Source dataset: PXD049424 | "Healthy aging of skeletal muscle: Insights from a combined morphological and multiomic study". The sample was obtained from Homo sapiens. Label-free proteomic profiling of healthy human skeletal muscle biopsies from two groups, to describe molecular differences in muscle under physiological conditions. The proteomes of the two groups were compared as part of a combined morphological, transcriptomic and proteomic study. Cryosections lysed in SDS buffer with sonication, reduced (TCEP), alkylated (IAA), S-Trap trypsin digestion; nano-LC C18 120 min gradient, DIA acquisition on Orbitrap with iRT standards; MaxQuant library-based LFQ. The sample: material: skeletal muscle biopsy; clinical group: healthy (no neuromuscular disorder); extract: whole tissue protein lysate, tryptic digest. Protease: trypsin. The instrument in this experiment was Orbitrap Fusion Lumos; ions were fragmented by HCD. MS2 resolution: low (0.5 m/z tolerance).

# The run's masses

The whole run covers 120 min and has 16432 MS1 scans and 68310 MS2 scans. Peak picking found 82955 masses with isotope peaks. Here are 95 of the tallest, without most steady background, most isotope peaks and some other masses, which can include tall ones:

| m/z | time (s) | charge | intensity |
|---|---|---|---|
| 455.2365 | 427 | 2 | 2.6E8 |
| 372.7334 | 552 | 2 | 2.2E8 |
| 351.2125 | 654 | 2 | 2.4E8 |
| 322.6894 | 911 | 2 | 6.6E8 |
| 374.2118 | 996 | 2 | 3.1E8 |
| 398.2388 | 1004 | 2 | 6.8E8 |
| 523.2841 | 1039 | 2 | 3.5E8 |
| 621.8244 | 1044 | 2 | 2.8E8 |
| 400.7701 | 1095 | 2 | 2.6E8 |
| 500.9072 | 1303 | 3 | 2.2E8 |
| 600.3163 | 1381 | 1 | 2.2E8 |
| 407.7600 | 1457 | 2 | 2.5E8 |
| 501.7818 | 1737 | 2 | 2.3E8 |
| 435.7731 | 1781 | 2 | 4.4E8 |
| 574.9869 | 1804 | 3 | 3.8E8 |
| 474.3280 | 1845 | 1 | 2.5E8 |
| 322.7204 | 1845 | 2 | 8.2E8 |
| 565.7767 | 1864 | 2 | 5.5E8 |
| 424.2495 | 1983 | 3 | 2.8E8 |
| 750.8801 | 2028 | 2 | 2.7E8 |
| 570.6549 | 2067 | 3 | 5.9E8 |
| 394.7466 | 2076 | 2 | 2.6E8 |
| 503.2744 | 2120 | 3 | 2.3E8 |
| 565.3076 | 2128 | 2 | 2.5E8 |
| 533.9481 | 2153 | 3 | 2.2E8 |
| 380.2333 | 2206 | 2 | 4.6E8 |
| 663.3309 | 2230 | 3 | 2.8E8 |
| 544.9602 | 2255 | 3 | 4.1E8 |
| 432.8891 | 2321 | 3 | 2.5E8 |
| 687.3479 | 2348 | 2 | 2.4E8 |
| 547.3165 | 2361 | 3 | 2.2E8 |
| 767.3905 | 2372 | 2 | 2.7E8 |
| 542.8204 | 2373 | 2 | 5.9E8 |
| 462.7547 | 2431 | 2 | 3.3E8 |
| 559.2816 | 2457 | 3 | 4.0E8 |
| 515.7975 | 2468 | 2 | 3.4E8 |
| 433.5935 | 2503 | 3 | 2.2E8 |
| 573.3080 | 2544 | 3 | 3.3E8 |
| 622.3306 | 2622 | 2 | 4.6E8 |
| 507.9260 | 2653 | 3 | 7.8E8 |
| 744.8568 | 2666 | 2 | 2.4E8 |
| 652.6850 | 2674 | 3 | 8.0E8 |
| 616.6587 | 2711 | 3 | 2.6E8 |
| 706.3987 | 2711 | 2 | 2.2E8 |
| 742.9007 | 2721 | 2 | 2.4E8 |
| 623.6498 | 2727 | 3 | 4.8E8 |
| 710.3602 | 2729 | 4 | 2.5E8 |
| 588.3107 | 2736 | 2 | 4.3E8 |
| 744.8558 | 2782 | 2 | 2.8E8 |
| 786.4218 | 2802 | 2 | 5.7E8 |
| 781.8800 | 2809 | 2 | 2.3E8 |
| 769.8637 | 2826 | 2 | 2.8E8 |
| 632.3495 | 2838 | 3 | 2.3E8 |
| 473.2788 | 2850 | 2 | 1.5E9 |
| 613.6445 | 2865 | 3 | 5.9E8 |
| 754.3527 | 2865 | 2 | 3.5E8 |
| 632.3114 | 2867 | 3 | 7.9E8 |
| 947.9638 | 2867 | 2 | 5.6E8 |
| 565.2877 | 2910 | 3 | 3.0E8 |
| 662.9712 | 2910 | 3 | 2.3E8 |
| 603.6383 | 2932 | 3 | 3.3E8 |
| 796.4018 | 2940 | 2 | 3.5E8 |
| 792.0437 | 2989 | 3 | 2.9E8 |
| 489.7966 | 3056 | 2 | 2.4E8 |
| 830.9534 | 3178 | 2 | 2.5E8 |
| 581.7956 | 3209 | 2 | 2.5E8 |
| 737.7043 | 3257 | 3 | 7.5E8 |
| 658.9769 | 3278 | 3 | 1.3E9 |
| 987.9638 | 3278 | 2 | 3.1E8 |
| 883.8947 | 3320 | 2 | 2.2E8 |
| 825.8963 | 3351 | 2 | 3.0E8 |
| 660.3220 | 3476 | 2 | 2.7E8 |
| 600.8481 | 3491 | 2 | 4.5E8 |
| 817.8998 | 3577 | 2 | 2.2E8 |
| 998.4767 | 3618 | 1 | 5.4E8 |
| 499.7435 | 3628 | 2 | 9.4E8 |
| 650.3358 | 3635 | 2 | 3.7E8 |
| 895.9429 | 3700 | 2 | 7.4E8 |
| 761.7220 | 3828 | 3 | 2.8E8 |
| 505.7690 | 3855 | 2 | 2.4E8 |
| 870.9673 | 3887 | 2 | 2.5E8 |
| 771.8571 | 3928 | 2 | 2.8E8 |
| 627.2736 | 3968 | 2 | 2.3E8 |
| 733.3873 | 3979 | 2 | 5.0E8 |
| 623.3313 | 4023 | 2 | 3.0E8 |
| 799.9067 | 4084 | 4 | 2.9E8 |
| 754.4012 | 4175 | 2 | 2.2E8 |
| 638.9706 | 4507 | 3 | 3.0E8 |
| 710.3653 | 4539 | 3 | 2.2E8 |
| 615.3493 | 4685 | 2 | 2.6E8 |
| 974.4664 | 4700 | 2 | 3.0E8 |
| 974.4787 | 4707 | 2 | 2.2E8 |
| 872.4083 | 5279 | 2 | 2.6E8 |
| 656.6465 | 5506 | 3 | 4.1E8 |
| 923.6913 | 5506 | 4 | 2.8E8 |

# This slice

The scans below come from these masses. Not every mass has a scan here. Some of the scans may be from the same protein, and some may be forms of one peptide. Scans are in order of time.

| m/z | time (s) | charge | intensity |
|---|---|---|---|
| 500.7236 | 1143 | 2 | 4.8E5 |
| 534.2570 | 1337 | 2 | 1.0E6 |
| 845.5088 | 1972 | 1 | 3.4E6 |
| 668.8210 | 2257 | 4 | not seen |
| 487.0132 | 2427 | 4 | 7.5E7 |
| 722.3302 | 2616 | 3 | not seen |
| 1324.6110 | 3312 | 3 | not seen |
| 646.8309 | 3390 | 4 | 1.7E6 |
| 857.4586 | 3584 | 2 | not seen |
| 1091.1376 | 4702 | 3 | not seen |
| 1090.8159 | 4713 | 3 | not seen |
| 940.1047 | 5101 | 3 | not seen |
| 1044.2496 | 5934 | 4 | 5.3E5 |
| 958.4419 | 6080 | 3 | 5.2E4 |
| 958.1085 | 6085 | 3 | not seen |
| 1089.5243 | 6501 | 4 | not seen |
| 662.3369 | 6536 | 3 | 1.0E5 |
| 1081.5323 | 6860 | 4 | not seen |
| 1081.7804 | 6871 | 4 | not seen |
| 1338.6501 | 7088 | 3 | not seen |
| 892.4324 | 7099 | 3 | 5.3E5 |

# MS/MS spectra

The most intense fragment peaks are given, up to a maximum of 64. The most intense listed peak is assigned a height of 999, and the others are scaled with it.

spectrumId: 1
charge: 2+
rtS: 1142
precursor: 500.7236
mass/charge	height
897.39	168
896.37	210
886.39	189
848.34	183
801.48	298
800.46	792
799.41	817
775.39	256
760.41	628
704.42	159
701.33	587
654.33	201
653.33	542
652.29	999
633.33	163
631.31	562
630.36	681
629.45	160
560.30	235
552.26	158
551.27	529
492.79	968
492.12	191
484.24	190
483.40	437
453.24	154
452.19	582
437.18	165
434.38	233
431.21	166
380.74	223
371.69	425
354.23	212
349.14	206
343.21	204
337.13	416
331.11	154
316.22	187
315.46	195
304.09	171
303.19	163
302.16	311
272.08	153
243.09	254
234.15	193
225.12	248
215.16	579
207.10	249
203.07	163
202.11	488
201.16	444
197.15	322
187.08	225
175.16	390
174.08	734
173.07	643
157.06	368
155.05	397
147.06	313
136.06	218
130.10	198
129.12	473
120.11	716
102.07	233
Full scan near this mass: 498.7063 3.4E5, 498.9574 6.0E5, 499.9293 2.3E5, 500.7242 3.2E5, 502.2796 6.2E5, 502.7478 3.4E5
Assigned peaks: 147.06 [y1 +K], 234.15 [y2 +S], 337.13 [y3 +C], 452.19 [y4 +D], 551.27 [y5 +V], 652.29 [y6 +T], 799.41 [y7 +F], 886.39 [y8 +S], 202.11 [b2 +NS], 349.14 [b3 +F], 129.12 [y1-H2O], 331.11 [b3-H2O], 174.08 [a2], 120.11 [Imm-F], 453.24 [y4 iso1], 552.26 [y5 iso1], 653.33 [y6 iso1]
Top hit: NSFTVDCSK
ID confidence: probable

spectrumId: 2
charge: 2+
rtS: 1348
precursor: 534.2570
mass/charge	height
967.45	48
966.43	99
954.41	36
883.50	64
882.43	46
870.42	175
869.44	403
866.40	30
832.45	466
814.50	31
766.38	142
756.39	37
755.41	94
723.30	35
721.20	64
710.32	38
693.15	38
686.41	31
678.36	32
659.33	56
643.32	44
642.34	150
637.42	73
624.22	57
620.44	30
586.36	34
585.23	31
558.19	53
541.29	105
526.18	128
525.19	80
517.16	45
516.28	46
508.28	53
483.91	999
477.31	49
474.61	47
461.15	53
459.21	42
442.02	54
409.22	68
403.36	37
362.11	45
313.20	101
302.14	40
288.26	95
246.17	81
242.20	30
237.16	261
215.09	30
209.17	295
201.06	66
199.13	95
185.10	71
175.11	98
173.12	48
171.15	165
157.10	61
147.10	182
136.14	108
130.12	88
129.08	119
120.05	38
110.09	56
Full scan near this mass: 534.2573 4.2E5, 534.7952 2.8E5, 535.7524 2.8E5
Assigned peaks: 147.10 [y1 +K], 246.17 [y2 +V], 409.22 [y3 +Y], 508.28 [y4 +V], 637.42 [y5 +E], 766.38 [y6 +E], 869.44 [y7 +C], 966.43 [y8 +P], 483.91 [y8++], 199.13 [b2 +TP], 302.14 [b3 +C], 659.33 [b6 +EEV], 129.08 [y1-H2O], 171.15 [a2], 136.14 [Imm-Y], 870.42 [y7 iso1], 967.45 [y8 iso1]
Top hit: TPCEEVYVK
ID confidence: probable

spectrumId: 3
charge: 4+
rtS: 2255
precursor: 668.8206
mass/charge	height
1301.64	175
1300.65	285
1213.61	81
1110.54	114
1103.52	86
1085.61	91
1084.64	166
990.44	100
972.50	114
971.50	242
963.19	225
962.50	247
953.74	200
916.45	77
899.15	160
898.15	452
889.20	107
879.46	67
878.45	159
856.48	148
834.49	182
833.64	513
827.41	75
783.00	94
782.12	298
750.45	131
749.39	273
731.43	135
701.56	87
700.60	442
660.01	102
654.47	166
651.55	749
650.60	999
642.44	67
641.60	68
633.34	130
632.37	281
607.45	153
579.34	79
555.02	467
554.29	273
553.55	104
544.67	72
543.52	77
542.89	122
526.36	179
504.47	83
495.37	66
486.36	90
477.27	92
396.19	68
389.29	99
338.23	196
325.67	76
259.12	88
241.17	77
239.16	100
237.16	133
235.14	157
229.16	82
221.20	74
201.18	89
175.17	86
Assigned peaks: 175.17 [y1 +R], 389.29 [y3 +TI], 526.36 [y4 +H], 654.47 [y5 +K], 856.48 [y7 +SD], 971.50 [y8 +D], 486.36 [y8++], 1084.64 [y9 +L], 542.89 [y9++], 1213.61 [y10 +E], 607.45 [y10++], 1300.65 [y11 +S], 700.60 [y12++ +V], 782.12 [y13++ +Y], 833.64 [y14++ +C], 898.15 [y15++ +E], 962.50 [y16++ +E], 237.16 [b2 +VH], 338.23 [b3 +T], 579.34 [b6 +PSG], 325.67 [b7++ +A], 749.39 [b8 +V], 878.45 [b9 +E], 504.47 [b10++ +E], 1110.54 [b11 +C], 632.37 [b7-H2O], 731.43 [b8-H2O], 633.34 [b7-H2O iso1], 750.45 [b8 iso1], 879.46 [b9 iso1], 972.50 [y8 iso1], 1085.61 [y9 iso1], 1301.64 [y11 iso1]
Top hit: VHTPSGAVEECYVSELDSDKHTIR
ID confidence: probable

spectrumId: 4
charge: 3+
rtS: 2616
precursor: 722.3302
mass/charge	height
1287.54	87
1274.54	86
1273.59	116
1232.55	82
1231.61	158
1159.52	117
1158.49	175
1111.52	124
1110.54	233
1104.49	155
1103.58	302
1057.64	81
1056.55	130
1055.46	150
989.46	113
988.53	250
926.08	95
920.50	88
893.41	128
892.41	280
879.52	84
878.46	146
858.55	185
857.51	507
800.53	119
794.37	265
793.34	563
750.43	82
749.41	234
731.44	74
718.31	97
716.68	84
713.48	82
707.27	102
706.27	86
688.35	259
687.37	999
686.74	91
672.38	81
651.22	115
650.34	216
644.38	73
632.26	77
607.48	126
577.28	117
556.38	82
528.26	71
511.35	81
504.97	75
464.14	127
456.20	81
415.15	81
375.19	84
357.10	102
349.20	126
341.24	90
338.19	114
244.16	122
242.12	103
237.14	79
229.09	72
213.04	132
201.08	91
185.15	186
Compared with scan 3, the neutral mass is about 507.28 Da lighter. Shared peaks include that scan's b2, b3, b8, b9 and b11. Moved by the same mass: scan 3's y7 to 349.20 (y3 here), y8 to 464.14 (y4 here), y9 to 577.28 (y5 here), y10 to 706.27 (y6 here), y11 to 793.34 (y7 here).
Assigned peaks: 349.20 [y3 +SDK], 464.14 [y4 +D], 577.28 [y5 +L], 706.27 [y6 +E], 793.34 [y7 +S], 892.41 [y8 +V], 1055.46 [y9 +Y], 528.26 [y9++], 1158.49 [y10 +C], 1287.54 [y11 +E], 644.38 [y11++], 237.14 [b2 +VH], 338.19 [b3 +T], 650.34 [b7], 749.41 [b8 +V], 375.19 [b8++], 878.46 [b9 +E], 1110.54 [b11 +EC], 1273.59 [b12 +Y], 686.74 [b13++ +V], 244.16 [y2-H2O], 632.26 [b7-H2O], 731.44 [b8-H2O], 651.22 [b7 iso1], 750.43 [b8 iso1], 794.37 [y7 iso1], 879.52 [b9 iso1], 893.41 [y8 iso1], 1111.52 [b11 iso1], 1159.52 [y10 iso1], 1274.54 [b12 iso1]
Top hit: VHTPSGAVEECYVSELDSDK
ID confidence: probable

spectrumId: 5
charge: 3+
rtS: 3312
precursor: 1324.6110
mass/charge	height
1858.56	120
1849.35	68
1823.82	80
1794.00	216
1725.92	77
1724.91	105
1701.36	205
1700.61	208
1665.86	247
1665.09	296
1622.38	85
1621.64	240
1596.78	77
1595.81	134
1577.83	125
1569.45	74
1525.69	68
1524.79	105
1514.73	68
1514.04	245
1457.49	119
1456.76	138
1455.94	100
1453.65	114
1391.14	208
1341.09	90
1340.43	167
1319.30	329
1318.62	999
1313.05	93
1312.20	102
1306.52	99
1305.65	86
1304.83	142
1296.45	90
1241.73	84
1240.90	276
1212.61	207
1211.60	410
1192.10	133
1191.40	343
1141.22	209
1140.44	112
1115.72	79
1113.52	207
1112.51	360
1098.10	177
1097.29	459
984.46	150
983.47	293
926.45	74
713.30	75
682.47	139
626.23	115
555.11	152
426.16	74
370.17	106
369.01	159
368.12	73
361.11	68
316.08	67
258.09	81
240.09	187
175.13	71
Assigned peaks: 175.13 [y1 +R], 361.11 [y3 +SV], 682.47 [y6 +SAY], 926.45 [y8 +ED], 983.47 [y9 +G], 1112.51 [y10 +E], 1211.60 [y11 +V], 1453.65 [y13 +EI], 1524.79 [y14 +A], 1595.81 [y15 +A], 1724.91 [y16 +E], 1823.82 [y17 +V], 1097.29 [y21++], 1140.44 [y22++ +S], 1240.90 [y24++ +VT], 1304.83 [y25++ +Q], 1340.43 [y26++ +A], 1391.14 [y27++ +T], 1514.04 [y29++ +DM], 1621.64 [y31++ +SQ], 1665.09 [y32++ +S], 1700.61 [y33++ +A], 1306.52 [y12-H2O], 240.09 [b2-NH3], 368.12 [b3-H2O], 426.16 [b4-NH3], 555.11 [b5-NH3], 626.23 [b6-NH3], 713.30 [b7-NH3], 1191.40 [b11 or y23++], 1577.83 [y30++ or y15-H2O], 1318.62 [p-H2O+++], 984.46 [y9 iso1], 1113.52 [y10 iso1], 1212.61 [y11 iso1], 1525.69 [y14 iso1], 1596.78 [y15 iso1], 1725.92 [y16 iso1]
Top hit: QQEGEASSQDMTAQVTSPSGKVEAAEIVEGEDSAYSVR as its M+1 isotope
ID confidence: uncertain
Other contenders: QQEGEASSQDMTAQ[Deamidated]VTSPSGKVEAAEIVEGEDSAYSVR, outside chance; Q[Deamidated]QEGEASSQDMTAQVTSPSGKVEAAEIVEGEDSAYSVR, outside chance

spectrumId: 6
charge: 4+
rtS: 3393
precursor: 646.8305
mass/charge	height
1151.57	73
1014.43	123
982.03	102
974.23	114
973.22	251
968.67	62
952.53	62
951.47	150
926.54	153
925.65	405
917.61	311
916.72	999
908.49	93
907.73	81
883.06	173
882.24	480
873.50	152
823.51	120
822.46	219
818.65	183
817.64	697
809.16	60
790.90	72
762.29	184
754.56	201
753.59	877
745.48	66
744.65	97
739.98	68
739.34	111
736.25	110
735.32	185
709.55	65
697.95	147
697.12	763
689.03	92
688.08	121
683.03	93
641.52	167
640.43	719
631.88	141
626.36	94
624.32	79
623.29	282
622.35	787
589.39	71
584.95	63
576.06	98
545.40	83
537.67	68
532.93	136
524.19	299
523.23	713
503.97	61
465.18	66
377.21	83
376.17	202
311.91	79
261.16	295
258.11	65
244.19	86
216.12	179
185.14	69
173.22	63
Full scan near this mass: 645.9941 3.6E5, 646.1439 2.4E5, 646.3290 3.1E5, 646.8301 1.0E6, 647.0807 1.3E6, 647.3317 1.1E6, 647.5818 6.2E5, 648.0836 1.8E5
Assigned peaks: 261.16 [y2 +NK], 376.17 [y3 +D], 523.23 [y4 +F], 622.35 [y5 +V], 311.91 [y5++], 735.32 [y6 +L], 822.46 [y7 +S], 951.47 [y8 +E], 216.12 [b2 +TN], 1014.43 [b9], 1151.57 [b10 +H], 640.43 [b11++ +Q], 697.12 [b12++ +L], 753.59 [b13++ +L], 817.64 [b14++ +Q], 545.40 [b14+++], 882.24 [b15++ +E], 925.65 [b16++ +S], 982.03 [b17++ +L], 244.19 [y2-NH3], 916.72 [b16-H2O++], 973.22 [b17-H2O++], 688.08 [b12-H2O++ or b18+++], 524.19 [y4 iso1], 623.29 [y5 iso1], 736.25 [y6 iso1], 823.51 [y7 iso1], 952.53 [y8 iso1]
Top hit: TNIDRLEGDHQLLQESLVFDNK
ID confidence: secure

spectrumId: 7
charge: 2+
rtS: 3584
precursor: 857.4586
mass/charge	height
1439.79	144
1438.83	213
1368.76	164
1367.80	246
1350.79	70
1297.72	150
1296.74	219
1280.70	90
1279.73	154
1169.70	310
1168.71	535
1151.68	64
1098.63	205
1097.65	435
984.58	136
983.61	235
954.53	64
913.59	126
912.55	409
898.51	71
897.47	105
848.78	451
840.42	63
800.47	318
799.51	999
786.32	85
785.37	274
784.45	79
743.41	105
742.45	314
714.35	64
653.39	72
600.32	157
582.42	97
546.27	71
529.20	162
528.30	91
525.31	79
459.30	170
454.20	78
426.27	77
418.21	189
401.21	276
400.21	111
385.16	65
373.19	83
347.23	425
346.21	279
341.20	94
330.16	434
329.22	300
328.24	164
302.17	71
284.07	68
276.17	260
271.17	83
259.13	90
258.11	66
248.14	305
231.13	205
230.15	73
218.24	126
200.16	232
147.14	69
Assigned peaks: 147.14 [y1 +K], 218.24 [y2 +A], 346.21 [y3 +Q], 459.30 [y4 +I], 742.45 [y6 +PW], 799.51 [y7 +G], 912.55 [y8 +I], 983.61 [y9 +A], 1097.65 [y10 +N], 1168.71 [y11 +A], 1296.74 [y12 +Q], 1367.80 [y13 +A], 1438.83 [y14 +A], 276.17 [b2 +QF], 347.23 [b3 +A], 418.21 [b4 +A], 546.27 [b5 +Q], 1368.76 [b13], 200.16 [y2-H2O], 328.24 [y3-H2O], 1151.68 [y11-NH3], 1279.73 [y12-NH3], 258.11 [b2-H2O], 259.13 [b2-NH3], 329.22 [b3-H2O], 330.16 [b3-NH3], 400.21 [b4-H2O], 401.21 [b4-NH3], 528.30 [b5-H2O], 529.20 [b5-NH3], 600.32 [b6-NH3], 714.35 [b7-NH3], 784.45 [b8-H2O], 785.37 [b8-NH3], 897.47 [b9-H2O], 954.53 [b10-H2O], 248.14 [a2], 848.78 [p-H2O++], 743.41 [y6 iso1], 786.32 [b8-NH3 iso1], 800.47 [y7 iso1], 913.59 [y8 iso1], 984.58 [y9 iso1], 1098.63 [y10 iso1], 1169.70 [y11 iso1], 1280.70 [y12-NH3 iso1], 1297.72 [y12 iso1], 1439.79 [y14 iso1]
Top hit: QFAAQANAIGPWIQAK
ID confidence: secure

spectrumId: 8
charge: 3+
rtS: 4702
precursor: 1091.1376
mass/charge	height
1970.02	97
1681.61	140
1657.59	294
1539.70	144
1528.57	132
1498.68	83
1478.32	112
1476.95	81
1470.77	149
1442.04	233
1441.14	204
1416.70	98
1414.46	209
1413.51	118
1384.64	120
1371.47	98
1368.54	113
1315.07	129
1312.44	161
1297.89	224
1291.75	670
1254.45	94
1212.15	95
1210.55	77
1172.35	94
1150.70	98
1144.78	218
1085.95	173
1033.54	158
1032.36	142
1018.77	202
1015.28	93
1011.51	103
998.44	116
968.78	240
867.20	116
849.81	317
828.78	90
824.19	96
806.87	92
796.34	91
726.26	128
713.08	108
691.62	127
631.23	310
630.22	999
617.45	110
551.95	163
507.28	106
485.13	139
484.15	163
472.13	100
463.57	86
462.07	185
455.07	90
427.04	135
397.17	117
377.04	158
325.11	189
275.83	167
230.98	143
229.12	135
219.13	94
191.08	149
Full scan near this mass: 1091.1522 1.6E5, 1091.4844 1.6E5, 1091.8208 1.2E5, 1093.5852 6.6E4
Assigned peaks: 462.07 [y3 +WEK], 630.22 [y5 +PA], 1470.77 [y12], 828.78 [y13++ +W], 1015.28 [y16++ +EED], 1144.78 [y18++ +EQ[Deamidated]], 1291.75 [y20++ +YM], 1384.64 [y22++ +GE], 1413.51 [y23++ +G], 1442.04 [y24++ +G], 219.13 [b2 +FA], 1371.47 [b14], 1150.70 [b21++], 1312.44 [b24-H2O++], 191.08 [a2], 275.83 [y2 or b3], 1498.68 [y26++ or b27++], 631.23 [y5 iso1]
Top hit: FAGGGGGGEYMEQ[Deamidated]EEDWDRDLLLDPAWEK
ID confidence: probable

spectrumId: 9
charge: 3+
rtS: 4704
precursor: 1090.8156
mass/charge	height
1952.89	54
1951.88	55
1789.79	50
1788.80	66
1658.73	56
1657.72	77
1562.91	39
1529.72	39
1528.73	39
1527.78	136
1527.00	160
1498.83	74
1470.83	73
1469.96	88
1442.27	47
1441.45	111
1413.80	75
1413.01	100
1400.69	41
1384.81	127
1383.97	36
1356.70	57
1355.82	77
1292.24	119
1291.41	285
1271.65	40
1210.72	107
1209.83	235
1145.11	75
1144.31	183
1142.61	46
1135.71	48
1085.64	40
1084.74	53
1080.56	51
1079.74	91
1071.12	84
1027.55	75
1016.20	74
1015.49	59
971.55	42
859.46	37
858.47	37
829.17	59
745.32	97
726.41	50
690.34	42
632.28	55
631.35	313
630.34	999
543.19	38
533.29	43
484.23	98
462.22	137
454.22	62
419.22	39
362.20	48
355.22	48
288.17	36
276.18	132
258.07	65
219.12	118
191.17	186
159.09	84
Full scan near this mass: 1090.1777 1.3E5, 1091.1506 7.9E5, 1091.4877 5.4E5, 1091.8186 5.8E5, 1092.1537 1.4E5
Relative to scan 8, this peptide measures about 0.97 Da lighter. The peaks in common include that scan's b2, y3, y5, y13++, y16++, y18++ and y20++.
Assigned peaks: 462.22 [y3 +WEK], 533.29 [y4 +A], 630.34 [y5 +P], 745.32 [y6 +D], 858.47 [y7 +L], 971.55 [y8 +L], 829.17 [y13++], 1015.49 [y16++ +EED], 1079.74 [y17++ +Q], 1144.31 [y18++ +E], 1209.83 [y19++ +M], 1291.41 [y20++ +Y], 1413.01 [y23++ +GGE], 1441.45 [y24++ +G], 1469.96 [y25++ +G], 1527.00 [y27++ +GG], 219.12 [b2 +FA], 690.34 [b9], 1562.91 [b28++], 1027.55 [b19-H2O++], 191.17 [a2], 362.20 [a5], 419.22 [a6], 276.18 [y2 or b3], 159.09 [Imm-W], 631.35 [y5 iso1]
Top hit: FAGGGGGGEYMEQEEDWDRDLLLDPAWEK
ID confidence: secure

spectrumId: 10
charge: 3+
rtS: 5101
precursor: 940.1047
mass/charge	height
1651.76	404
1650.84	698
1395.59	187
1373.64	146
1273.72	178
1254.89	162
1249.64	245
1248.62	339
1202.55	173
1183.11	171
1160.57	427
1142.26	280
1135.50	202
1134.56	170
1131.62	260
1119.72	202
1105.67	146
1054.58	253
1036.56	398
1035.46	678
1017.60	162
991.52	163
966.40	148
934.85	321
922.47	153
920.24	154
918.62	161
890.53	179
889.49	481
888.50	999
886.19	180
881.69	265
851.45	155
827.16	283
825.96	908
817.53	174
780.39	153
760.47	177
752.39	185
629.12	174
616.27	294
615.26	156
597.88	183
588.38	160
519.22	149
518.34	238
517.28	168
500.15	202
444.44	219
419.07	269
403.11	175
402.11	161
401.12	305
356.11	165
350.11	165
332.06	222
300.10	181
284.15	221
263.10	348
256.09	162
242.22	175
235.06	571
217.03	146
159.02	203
Assigned peaks: 284.15 [y2 +HK], 888.50 [y7], 1035.46 [y8 +F], 1134.56 [y9 +V], 1248.62 [y10 +N], 1395.59 [y11 +F], 1650.84 [y14 +PGT], 825.96 [y14++], 1142.26 [y20++], 263.10 [b2 +DF], 350.11 [b3 +S], 966.40 [b18++], 1017.60 [y8-H2O], 332.06 [b3-H2O], 419.07 [b4-H2O], 1202.55 [b22-H2O++], 235.06 [a2], 518.34 [y8++ or b5-H2O], 889.49 [y7 iso1], 1036.56 [y8 iso1], 1249.64 [y10 iso1], 1651.76 [y14 iso1]
Top hit: DFSSVEGVSMEPGTFNVFPCYQLHK
ID confidence: probable

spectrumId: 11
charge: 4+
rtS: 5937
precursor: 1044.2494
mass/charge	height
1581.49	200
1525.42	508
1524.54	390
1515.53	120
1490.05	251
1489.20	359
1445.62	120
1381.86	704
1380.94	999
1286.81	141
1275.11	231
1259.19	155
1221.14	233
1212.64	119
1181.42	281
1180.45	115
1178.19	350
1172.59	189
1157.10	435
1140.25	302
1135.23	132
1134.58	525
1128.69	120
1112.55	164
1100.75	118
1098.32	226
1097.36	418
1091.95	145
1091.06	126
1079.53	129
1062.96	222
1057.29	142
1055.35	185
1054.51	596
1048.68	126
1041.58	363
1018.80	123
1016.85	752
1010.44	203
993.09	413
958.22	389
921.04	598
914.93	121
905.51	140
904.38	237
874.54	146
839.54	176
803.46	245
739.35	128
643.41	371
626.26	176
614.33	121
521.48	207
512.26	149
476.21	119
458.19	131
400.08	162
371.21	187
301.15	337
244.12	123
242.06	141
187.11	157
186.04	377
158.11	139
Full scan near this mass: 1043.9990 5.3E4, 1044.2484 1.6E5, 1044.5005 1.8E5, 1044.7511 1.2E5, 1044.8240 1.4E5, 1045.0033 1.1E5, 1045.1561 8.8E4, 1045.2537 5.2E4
Assigned peaks: 476.21 [y4], 803.46 [y7 +VVE], 904.38 [y8 +T], 1041.58 [y9 +H], 521.48 [y9++], 1172.59 [y10 +M], 874.54 [y15++], 1062.96 [y18++ +YN[Deamidated]V], 1112.55 [y19++ +V], 1181.42 [y20++ +H], 1275.11 [y22++ +ST], 1380.94 [y24++ +PD], 921.04 [y24+++], 1489.20 [y26++ +SE], 993.09 [y26+++], 1524.54 [y27++ +A], 1581.49 [y28++ +I], 1140.25 [y30+++ +QE], 1178.19 [y31+++ +L], 1221.14 [y32+++ +E], 1259.19 [y33+++ +N], 186.04 [b2 +NA], 301.15 [b3 +D], 400.08 [b4 +V], 1091.06 [b29+++], 371.21 [y3-H2O], 458.19 [y4-H2O], 626.26 [b6-NH3], 739.35 [b7-NH3], 158.11 [a2 or y1-NH3], 643.41 [b6 or y11++], 1445.62 [y25++ or b26++], 905.51 [y8 iso1]
Top hit: NADVNELQEIASEPDSTHVYN[Deamidated]VAEFDLMHTVVESLTR
ID confidence: favoured
Other contenders: NADVNELQEIASEPDSTHVYNVAEFDLMHTVVESLTR as its M+1 isotope, outside chance
Deamidation and a 13C precursor both add about 1 Da.

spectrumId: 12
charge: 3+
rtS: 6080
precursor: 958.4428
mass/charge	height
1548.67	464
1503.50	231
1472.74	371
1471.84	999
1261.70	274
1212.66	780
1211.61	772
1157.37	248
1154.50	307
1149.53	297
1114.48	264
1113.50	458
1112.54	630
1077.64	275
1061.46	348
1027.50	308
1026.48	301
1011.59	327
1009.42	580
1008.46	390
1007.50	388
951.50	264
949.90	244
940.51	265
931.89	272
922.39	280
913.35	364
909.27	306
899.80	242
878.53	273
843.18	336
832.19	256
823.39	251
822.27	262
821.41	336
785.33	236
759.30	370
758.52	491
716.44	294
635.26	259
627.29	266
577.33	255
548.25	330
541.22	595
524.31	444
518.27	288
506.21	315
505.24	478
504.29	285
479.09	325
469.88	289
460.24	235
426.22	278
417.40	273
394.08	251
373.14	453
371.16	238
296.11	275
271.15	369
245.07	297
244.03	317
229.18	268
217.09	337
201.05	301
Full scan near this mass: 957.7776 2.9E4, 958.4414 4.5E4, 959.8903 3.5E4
Assigned peaks: 548.25 [y5], 821.41 [y7 +SW], 922.39 [y8 +T], 1009.42 [y9 +S], 505.24 [y9++], 1112.54 [y10 +C], 1211.61 [y11 +V], 541.22 [b7], 785.33 [b9 +PF], 913.35 [b10 +Q], 1026.48 [b11 +L], 1154.50 [b12 +Q], 931.89 [b18++], 460.24 [y4-NH3], 1008.46 [b11-H2O], 1113.50 [y10 iso1]
Top hit: GPGGNSAPFQLQMFDIVCSTSWANTDK as its M+2 isotope
ID confidence: probable

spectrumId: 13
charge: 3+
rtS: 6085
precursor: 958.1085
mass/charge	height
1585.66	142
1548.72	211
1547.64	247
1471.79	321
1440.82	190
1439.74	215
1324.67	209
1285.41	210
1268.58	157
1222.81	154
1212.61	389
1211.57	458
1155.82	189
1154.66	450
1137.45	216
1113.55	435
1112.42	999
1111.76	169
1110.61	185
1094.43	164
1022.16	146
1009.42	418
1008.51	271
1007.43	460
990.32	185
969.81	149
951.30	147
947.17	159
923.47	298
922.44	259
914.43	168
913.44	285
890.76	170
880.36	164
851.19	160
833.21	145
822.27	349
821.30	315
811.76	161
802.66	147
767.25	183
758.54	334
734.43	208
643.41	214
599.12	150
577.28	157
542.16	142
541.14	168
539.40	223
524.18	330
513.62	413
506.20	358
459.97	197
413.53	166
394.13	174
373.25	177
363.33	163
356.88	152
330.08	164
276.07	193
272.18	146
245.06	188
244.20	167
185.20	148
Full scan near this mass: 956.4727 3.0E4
Assigned peaks: 363.33 [y3 +TDK], 734.43 [y6 +WAN], 821.30 [y7 +S], 922.44 [y8 +T], 1009.42 [y9 +S], 1112.42 [y10 +C], 1211.57 [y11 +V], 1324.67 [y12 +I], 1439.74 [y13 +D], 541.14 [b7], 913.44 [b10 +PFQ], 1154.66 [b12 +LQ], 643.41 [b13++ +M], 1547.64 [b15 +FD], 880.36 [b17++ +IV], 244.20 [y2-H2O], 245.06 [y2-NH3], 1094.43 [y10-H2O], 524.18 [b7-NH3], 767.25 [b9-H2O], 1137.45 [b12-NH3], 1268.58 [b13-NH3], 914.43 [b10 iso1], 1113.55 [y10 iso1], 1155.82 [b12 iso1], 1212.61 [y11 iso1], 1440.82 [y13 iso1], 1548.72 [b15 iso1]
Top hit: GPGGNSAPFQLQMFDIVCSTSWANTDK as its M+1 isotope
ID confidence: probable

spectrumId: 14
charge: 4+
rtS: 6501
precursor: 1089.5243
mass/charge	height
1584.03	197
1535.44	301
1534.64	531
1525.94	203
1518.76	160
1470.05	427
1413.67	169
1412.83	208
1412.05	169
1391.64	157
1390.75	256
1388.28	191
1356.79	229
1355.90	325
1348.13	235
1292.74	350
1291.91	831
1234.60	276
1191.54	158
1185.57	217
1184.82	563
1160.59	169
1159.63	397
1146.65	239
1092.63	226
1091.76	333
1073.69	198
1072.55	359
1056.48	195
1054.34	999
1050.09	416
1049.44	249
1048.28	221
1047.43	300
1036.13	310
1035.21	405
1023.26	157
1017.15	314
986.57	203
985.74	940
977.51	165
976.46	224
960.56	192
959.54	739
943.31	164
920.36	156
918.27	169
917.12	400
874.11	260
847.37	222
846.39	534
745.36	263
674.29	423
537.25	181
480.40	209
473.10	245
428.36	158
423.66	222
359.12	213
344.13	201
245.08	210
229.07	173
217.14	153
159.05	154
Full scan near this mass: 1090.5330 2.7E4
Assigned peaks: 537.25 [y4], 674.29 [y5 +H], 745.36 [y6 +A], 846.39 [y7 +T], 423.66 [y7++], 959.54 [y8 +L], 480.40 [y8++], 1072.55 [y9 +L], 1159.63 [y10 +S], 917.12 [y16++], 985.74 [y17++ +H], 1035.21 [y18++ +V], 1091.76 [y19++ +L], 1184.82 [y20++ +W], 1234.60 [y21++ +V], 1291.91 [y22++ +D], 1355.90 [y23++ +Q], 1412.05 [y24++ +L], 1470.05 [y25++ +D], 1023.26 [y26+++ +E], 1584.03 [y27++ +V], 1056.48 [y27+++], 1525.94 [b27-H2O++ or y26-NH3++], 1534.64 [b27++ or y26++], 159.05 [Imm-W], 847.37 [y7 iso1], 960.56 [y8 iso1], 1073.69 [y9 iso1], 1160.59 [y10 iso1]
Top hit: AAPFNNW[Dioxidation]LDGAVEDLQDVWLVHSVEETQSLLTAHDQFK
ID confidence: favoured

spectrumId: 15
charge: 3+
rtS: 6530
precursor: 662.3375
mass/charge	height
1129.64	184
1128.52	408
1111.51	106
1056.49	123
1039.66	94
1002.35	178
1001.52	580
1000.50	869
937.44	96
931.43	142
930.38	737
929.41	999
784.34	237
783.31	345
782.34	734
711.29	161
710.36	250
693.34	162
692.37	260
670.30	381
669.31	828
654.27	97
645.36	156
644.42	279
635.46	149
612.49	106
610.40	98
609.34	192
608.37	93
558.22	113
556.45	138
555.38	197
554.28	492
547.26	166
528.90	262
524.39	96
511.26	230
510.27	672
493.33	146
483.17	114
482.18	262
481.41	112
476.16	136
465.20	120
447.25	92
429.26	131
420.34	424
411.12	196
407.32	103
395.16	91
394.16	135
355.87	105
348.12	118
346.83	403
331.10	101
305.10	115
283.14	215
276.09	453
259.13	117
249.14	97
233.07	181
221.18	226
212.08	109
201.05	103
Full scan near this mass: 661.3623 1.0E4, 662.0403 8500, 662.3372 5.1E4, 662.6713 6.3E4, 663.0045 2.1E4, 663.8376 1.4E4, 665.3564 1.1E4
Assigned peaks: 276.09 [y2 +TR], 407.32 [y3 +M], 554.28 [y4 +F], 669.31 [y5 +D], 782.34 [y6 +I], 929.41 [y7 +F], 465.20 [y7++], 1000.50 [y8 +A], 1128.52 [y9 +Q], 212.08 [b2 +PN], 283.14 [b3 +A], 411.12 [b5 +AG], 510.27 [b6 +V], 609.34 [b7 +V], 710.36 [b8 +T], 429.26 [b9++ +F], 493.33 [b10++ +Q], 1056.49 [b11 +A], 528.90 [b11++], 259.13 [y2-NH3], 1111.51 [y9-NH3], 394.16 [b5-NH3], 692.37 [b8-H2O], 420.34 [b9-H2O++], 511.26 [b6 iso1], 555.38 [y4 iso1], 610.40 [b7 iso1], 670.30 [y5 iso1], 783.31 [y6 iso1], 930.38 [y7 iso1], 1001.52 [y8 iso1], 1129.64 [y9 iso1]
Top hit: PNAAGVVTFQAFIDFMTR
ID confidence: secure

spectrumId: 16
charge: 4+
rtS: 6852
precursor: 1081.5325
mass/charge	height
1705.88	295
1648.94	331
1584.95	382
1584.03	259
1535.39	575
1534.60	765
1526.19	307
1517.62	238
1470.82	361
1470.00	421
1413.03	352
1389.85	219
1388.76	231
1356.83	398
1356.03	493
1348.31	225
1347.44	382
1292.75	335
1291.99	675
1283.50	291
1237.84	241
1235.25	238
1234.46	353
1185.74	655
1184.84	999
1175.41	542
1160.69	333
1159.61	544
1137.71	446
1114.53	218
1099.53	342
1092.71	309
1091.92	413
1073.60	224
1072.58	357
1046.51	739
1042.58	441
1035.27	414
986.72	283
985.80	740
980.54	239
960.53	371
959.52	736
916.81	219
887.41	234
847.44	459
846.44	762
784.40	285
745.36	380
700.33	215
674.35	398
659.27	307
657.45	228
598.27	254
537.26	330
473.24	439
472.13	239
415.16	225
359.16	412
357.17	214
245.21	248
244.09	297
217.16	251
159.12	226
Assigned peaks: 537.26 [y4], 674.35 [y5 +H], 745.36 [y6 +A], 846.44 [y7 +T], 959.52 [y8 +L], 1072.58 [y9 +L], 1159.61 [y10 +S], 1388.76 [y12 +TQ], 1517.62 [y13 +E], 1035.27 [y18++], 1091.92 [y19++ +L], 1184.84 [y20++ +W], 1234.46 [y21++ +V], 1291.99 [y22++ +D], 1356.03 [y23++ +Q], 1470.00 [y25++ +DL], 980.54 [y25+++], 1534.60 [y26++ +E], 1584.03 [y27++ +V], 598.27 [b6-NH3], 784.40 [b7-NH3], 159.12 [Imm-W], 847.44 [y7 iso1], 960.53 [y8 iso1], 1073.60 [y9 iso1], 1160.69 [y10 iso1], 1389.85 [y12 iso1]
Top hit: AAPFNNWLDGAVEDLQDVWLVHSVEETQSLLTAHDQFK
ID confidence: secure

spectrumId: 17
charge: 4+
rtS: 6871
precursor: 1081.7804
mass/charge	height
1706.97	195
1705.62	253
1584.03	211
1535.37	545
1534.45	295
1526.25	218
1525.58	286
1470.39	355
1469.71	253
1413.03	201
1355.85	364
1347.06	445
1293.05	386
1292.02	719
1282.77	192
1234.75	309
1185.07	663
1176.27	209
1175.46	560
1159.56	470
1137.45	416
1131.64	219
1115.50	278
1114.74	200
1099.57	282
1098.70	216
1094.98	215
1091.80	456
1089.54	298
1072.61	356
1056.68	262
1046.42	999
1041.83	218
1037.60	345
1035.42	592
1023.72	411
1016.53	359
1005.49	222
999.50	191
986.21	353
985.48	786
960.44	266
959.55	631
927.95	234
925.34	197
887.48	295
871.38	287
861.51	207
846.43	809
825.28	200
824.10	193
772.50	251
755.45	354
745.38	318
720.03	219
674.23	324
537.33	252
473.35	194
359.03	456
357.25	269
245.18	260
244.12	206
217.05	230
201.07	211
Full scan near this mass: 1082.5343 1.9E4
Assigned peaks: 537.33 [y4], 674.23 [y5 +H], 745.38 [y6 +A], 846.43 [y7 +T], 959.55 [y8 +L], 1072.61 [y9 +L], 1159.56 [y10 +S], 824.10 [y14++], 985.48 [y17++ +HSV], 1091.80 [y19++ +LV], 1185.07 [y20++ +W], 1292.02 [y22++ +DV], 861.51 [y22+++], 1355.85 [y23++ +Q], 1469.71 [y25++ +DL], 1534.45 [y26++ +E], 1584.03 [y27++ +V], 1705.62 [y30++ +DGA], 1137.45 [y30+++], 1282.77 [y22-H2O++], 473.35 [a5], 960.44 [y8 iso1]
Top hit: AAPFNNWLDGAVEDLQDVWLVHSVEETQSLLTAHDQFK as its M+1 isotope
ID confidence: favoured
Other contenders: AAPFNNWLDGAVEDLQDVWLVHSVEETQ[Deamidated]SLLTAHDQFK, outside chance
Deamidation and a 13C precursor both add about 1 Da.

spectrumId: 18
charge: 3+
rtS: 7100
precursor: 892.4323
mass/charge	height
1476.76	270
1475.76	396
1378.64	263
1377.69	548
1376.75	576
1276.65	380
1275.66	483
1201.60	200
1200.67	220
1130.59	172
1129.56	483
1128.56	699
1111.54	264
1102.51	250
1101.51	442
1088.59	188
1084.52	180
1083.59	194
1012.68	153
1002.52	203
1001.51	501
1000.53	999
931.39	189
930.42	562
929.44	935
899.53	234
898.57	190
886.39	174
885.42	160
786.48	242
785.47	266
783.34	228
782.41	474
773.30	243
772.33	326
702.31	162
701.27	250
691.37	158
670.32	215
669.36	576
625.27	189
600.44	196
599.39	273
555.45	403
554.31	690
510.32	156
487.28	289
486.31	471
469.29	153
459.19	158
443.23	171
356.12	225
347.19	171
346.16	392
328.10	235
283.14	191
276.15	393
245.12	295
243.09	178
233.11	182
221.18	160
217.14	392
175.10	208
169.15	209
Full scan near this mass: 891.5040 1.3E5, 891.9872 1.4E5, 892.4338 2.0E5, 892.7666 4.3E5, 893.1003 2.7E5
Compared with scan 15, this peptide measures about 690.28 Da heavier. Recurring here: that scan's y2, y4, y5, y6, y7, y8 and y9. Shifted by that mass: scan 15's b5 to 1101.51 (b11 here).
Assigned peaks: 175.10 [y1 +R], 276.15 [y2 +T], 554.31 [y4 +FM], 669.36 [y5 +D], 782.41 [y6 +I], 929.44 [y7 +F], 1000.53 [y8 +A], 1128.56 [y9 +Q], 1275.66 [y10 +F], 1376.75 [y11 +T], 1475.76 [y12 +V], 245.12 [b2 +IM], 346.16 [b3 +T], 691.37 [b6 +MVD], 1101.51 [b11], 701.27 [b14++ +VVT], 1111.54 [y9-NH3], 328.10 [b3-H2O], 459.19 [b4-H2O], 885.42 [b8-NH3], 1083.59 [b11-H2O], 217.14 [a2], 1200.67 [b12 or b22++], 670.32 [y5 iso1], 783.34 [y6 iso1], 930.42 [y7 iso1], 1001.51 [y8 iso1], 1102.51 [b11 iso1], 1129.56 [y9 iso1], 1276.65 [y10 iso1], 1377.69 [y11 iso1], 1476.76 [y12 iso1]
Top hit: IMTMVDPNAAGVVTFQAFIDFMTR
ID confidence: probable

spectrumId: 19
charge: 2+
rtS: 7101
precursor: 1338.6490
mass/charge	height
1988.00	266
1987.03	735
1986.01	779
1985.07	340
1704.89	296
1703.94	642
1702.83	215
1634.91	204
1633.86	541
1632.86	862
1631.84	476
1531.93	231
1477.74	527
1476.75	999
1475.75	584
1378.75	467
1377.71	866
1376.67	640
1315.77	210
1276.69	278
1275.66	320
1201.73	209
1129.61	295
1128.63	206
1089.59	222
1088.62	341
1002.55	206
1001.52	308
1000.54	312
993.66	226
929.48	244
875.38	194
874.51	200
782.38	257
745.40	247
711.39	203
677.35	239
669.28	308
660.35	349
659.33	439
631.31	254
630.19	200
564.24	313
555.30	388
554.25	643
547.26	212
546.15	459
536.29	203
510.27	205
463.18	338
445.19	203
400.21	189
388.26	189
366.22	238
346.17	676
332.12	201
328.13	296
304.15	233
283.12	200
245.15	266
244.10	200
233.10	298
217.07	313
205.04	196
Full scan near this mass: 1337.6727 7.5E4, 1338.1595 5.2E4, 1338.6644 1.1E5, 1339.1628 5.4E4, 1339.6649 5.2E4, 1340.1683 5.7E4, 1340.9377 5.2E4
Assigned peaks: 554.25 [y4], 669.28 [y5 +D], 782.38 [y6 +I], 929.48 [y7 +F], 1000.54 [y8 +A], 1128.63 [y9 +Q], 1275.66 [y10 +F], 1376.67 [y11 +T], 1475.75 [y12 +V], 1631.84 [y14 +GV], 1702.83 [y15 +A], 1986.01 [y18 +PN[Deamidated]A], 993.66 [y18++], 245.15 [b2 +IM], 346.17 [b3 +T], 536.29 [y4-H2O], 328.13 [b3-H2O], 217.07 [a2], 1276.69 [y10 iso1], 1987.03 [y18 iso1]
Top hit: IMTMVDPN[Deamidated]AAGVVTFQAFIDFMTR
ID confidence: outside chance
Other contenders: IMTMVDPNAAGVVTFQ[Deamidated]AFIDFMTR, outside chance
Too few site-determining ions to place the modification firmly.

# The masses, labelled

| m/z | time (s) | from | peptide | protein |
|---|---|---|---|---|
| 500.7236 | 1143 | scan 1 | NSFTVDCSK | FLNC |
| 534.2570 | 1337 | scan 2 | TPCEEVYVK | FLNC |
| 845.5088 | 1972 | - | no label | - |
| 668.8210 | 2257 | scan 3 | VHTPSGAVEECYVSELDSDKHTIR | FLNC |
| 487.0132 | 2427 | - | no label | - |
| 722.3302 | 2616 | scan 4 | VHTPSGAVEECYVSELDSDK | FLNC |
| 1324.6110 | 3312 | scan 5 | QQEGEASSQDMTAQVTSPSGKVEAAEIVEGEDSAYSVR as its M+1 isotope (modification uncertain) | FLNC |
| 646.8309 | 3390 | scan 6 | TNIDRLEGDHQLLQESLVFDNK | ACTN3 |
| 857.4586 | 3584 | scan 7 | QFAAQANAIGPWIQAK | ACTN3 |
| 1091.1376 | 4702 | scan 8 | FAGGGGGGEYMEQ[Deamidated]EEDWDRDLLLDPAWEK | ACTN3 |
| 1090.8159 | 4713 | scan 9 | FAGGGGGGEYMEQEEDWDRDLLLDPAWEK | ACTN3 |
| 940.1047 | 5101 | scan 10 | DFSSVEGVSMEPGTFNVFPCYQLHK | COL14A1 |
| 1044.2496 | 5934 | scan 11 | NADVNELQEIASEPDSTHVYN[Deamidated]VAEFDLMHTVVESLTR (uncertain) | COL14A1, if the peptide is right |
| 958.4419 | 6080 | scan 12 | GPGGNSAPFQLQMFDIVCSTSWANTDK as its M+2 isotope | COL14A1 |
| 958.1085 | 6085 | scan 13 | GPGGNSAPFQLQMFDIVCSTSWANTDK as its M+1 isotope | COL14A1 |
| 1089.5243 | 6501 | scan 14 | AAPFNNW[Dioxidation]LDGAVEDLQDVWLVHSVEETQSLLTAHDQFK (uncertain) | ACTN3, if the peptide is right |
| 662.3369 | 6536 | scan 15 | PNAAGVVTFQAFIDFMTR | ACTN3 |
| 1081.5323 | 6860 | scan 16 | AAPFNNWLDGAVEDLQDVWLVHSVEETQSLLTAHDQFK | ACTN3 |
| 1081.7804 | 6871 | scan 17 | AAPFNNWLDGAVEDLQDVWLVHSVEETQSLLTAHDQFK as its M+1 isotope (uncertain) | ACTN3 |
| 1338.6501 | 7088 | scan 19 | IMTMVDPN[Deamidated]AAGVVTFQAFIDFMTR (only a guess) | ACTN3, if the peptide is right |
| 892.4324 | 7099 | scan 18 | IMTMVDPNAAGVVTFQAFIDFMTR | ACTN3 |

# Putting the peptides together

- Scans 1, 2, 3, 4 and 5: 5 peptides of Filamin-C (FLNC, Q14315). These scans cover residues 2240-2277, 2444-2467, 2654-2662 and 2677-2685 of its 2725 residues.
- Scans 6, 7, 8, 9, 15, 16, 17 and 18: 6 peptides of Alpha-actinin-3 (ACTN3, Q08043). These scans cover residues 17-45, 532-569, 648-663, 697-718 and 804-827 of its 901 residues. Scans 14 and 19 may belong here too.
- Scans 10, 12 and 13: 2 peptides of Collagen alpha-1(XIV) chain (COL14A1, Q05707). These scans cover residues 1242-1266 and 1405-1431 of its 1796 residues. Scan 11 may belong here too.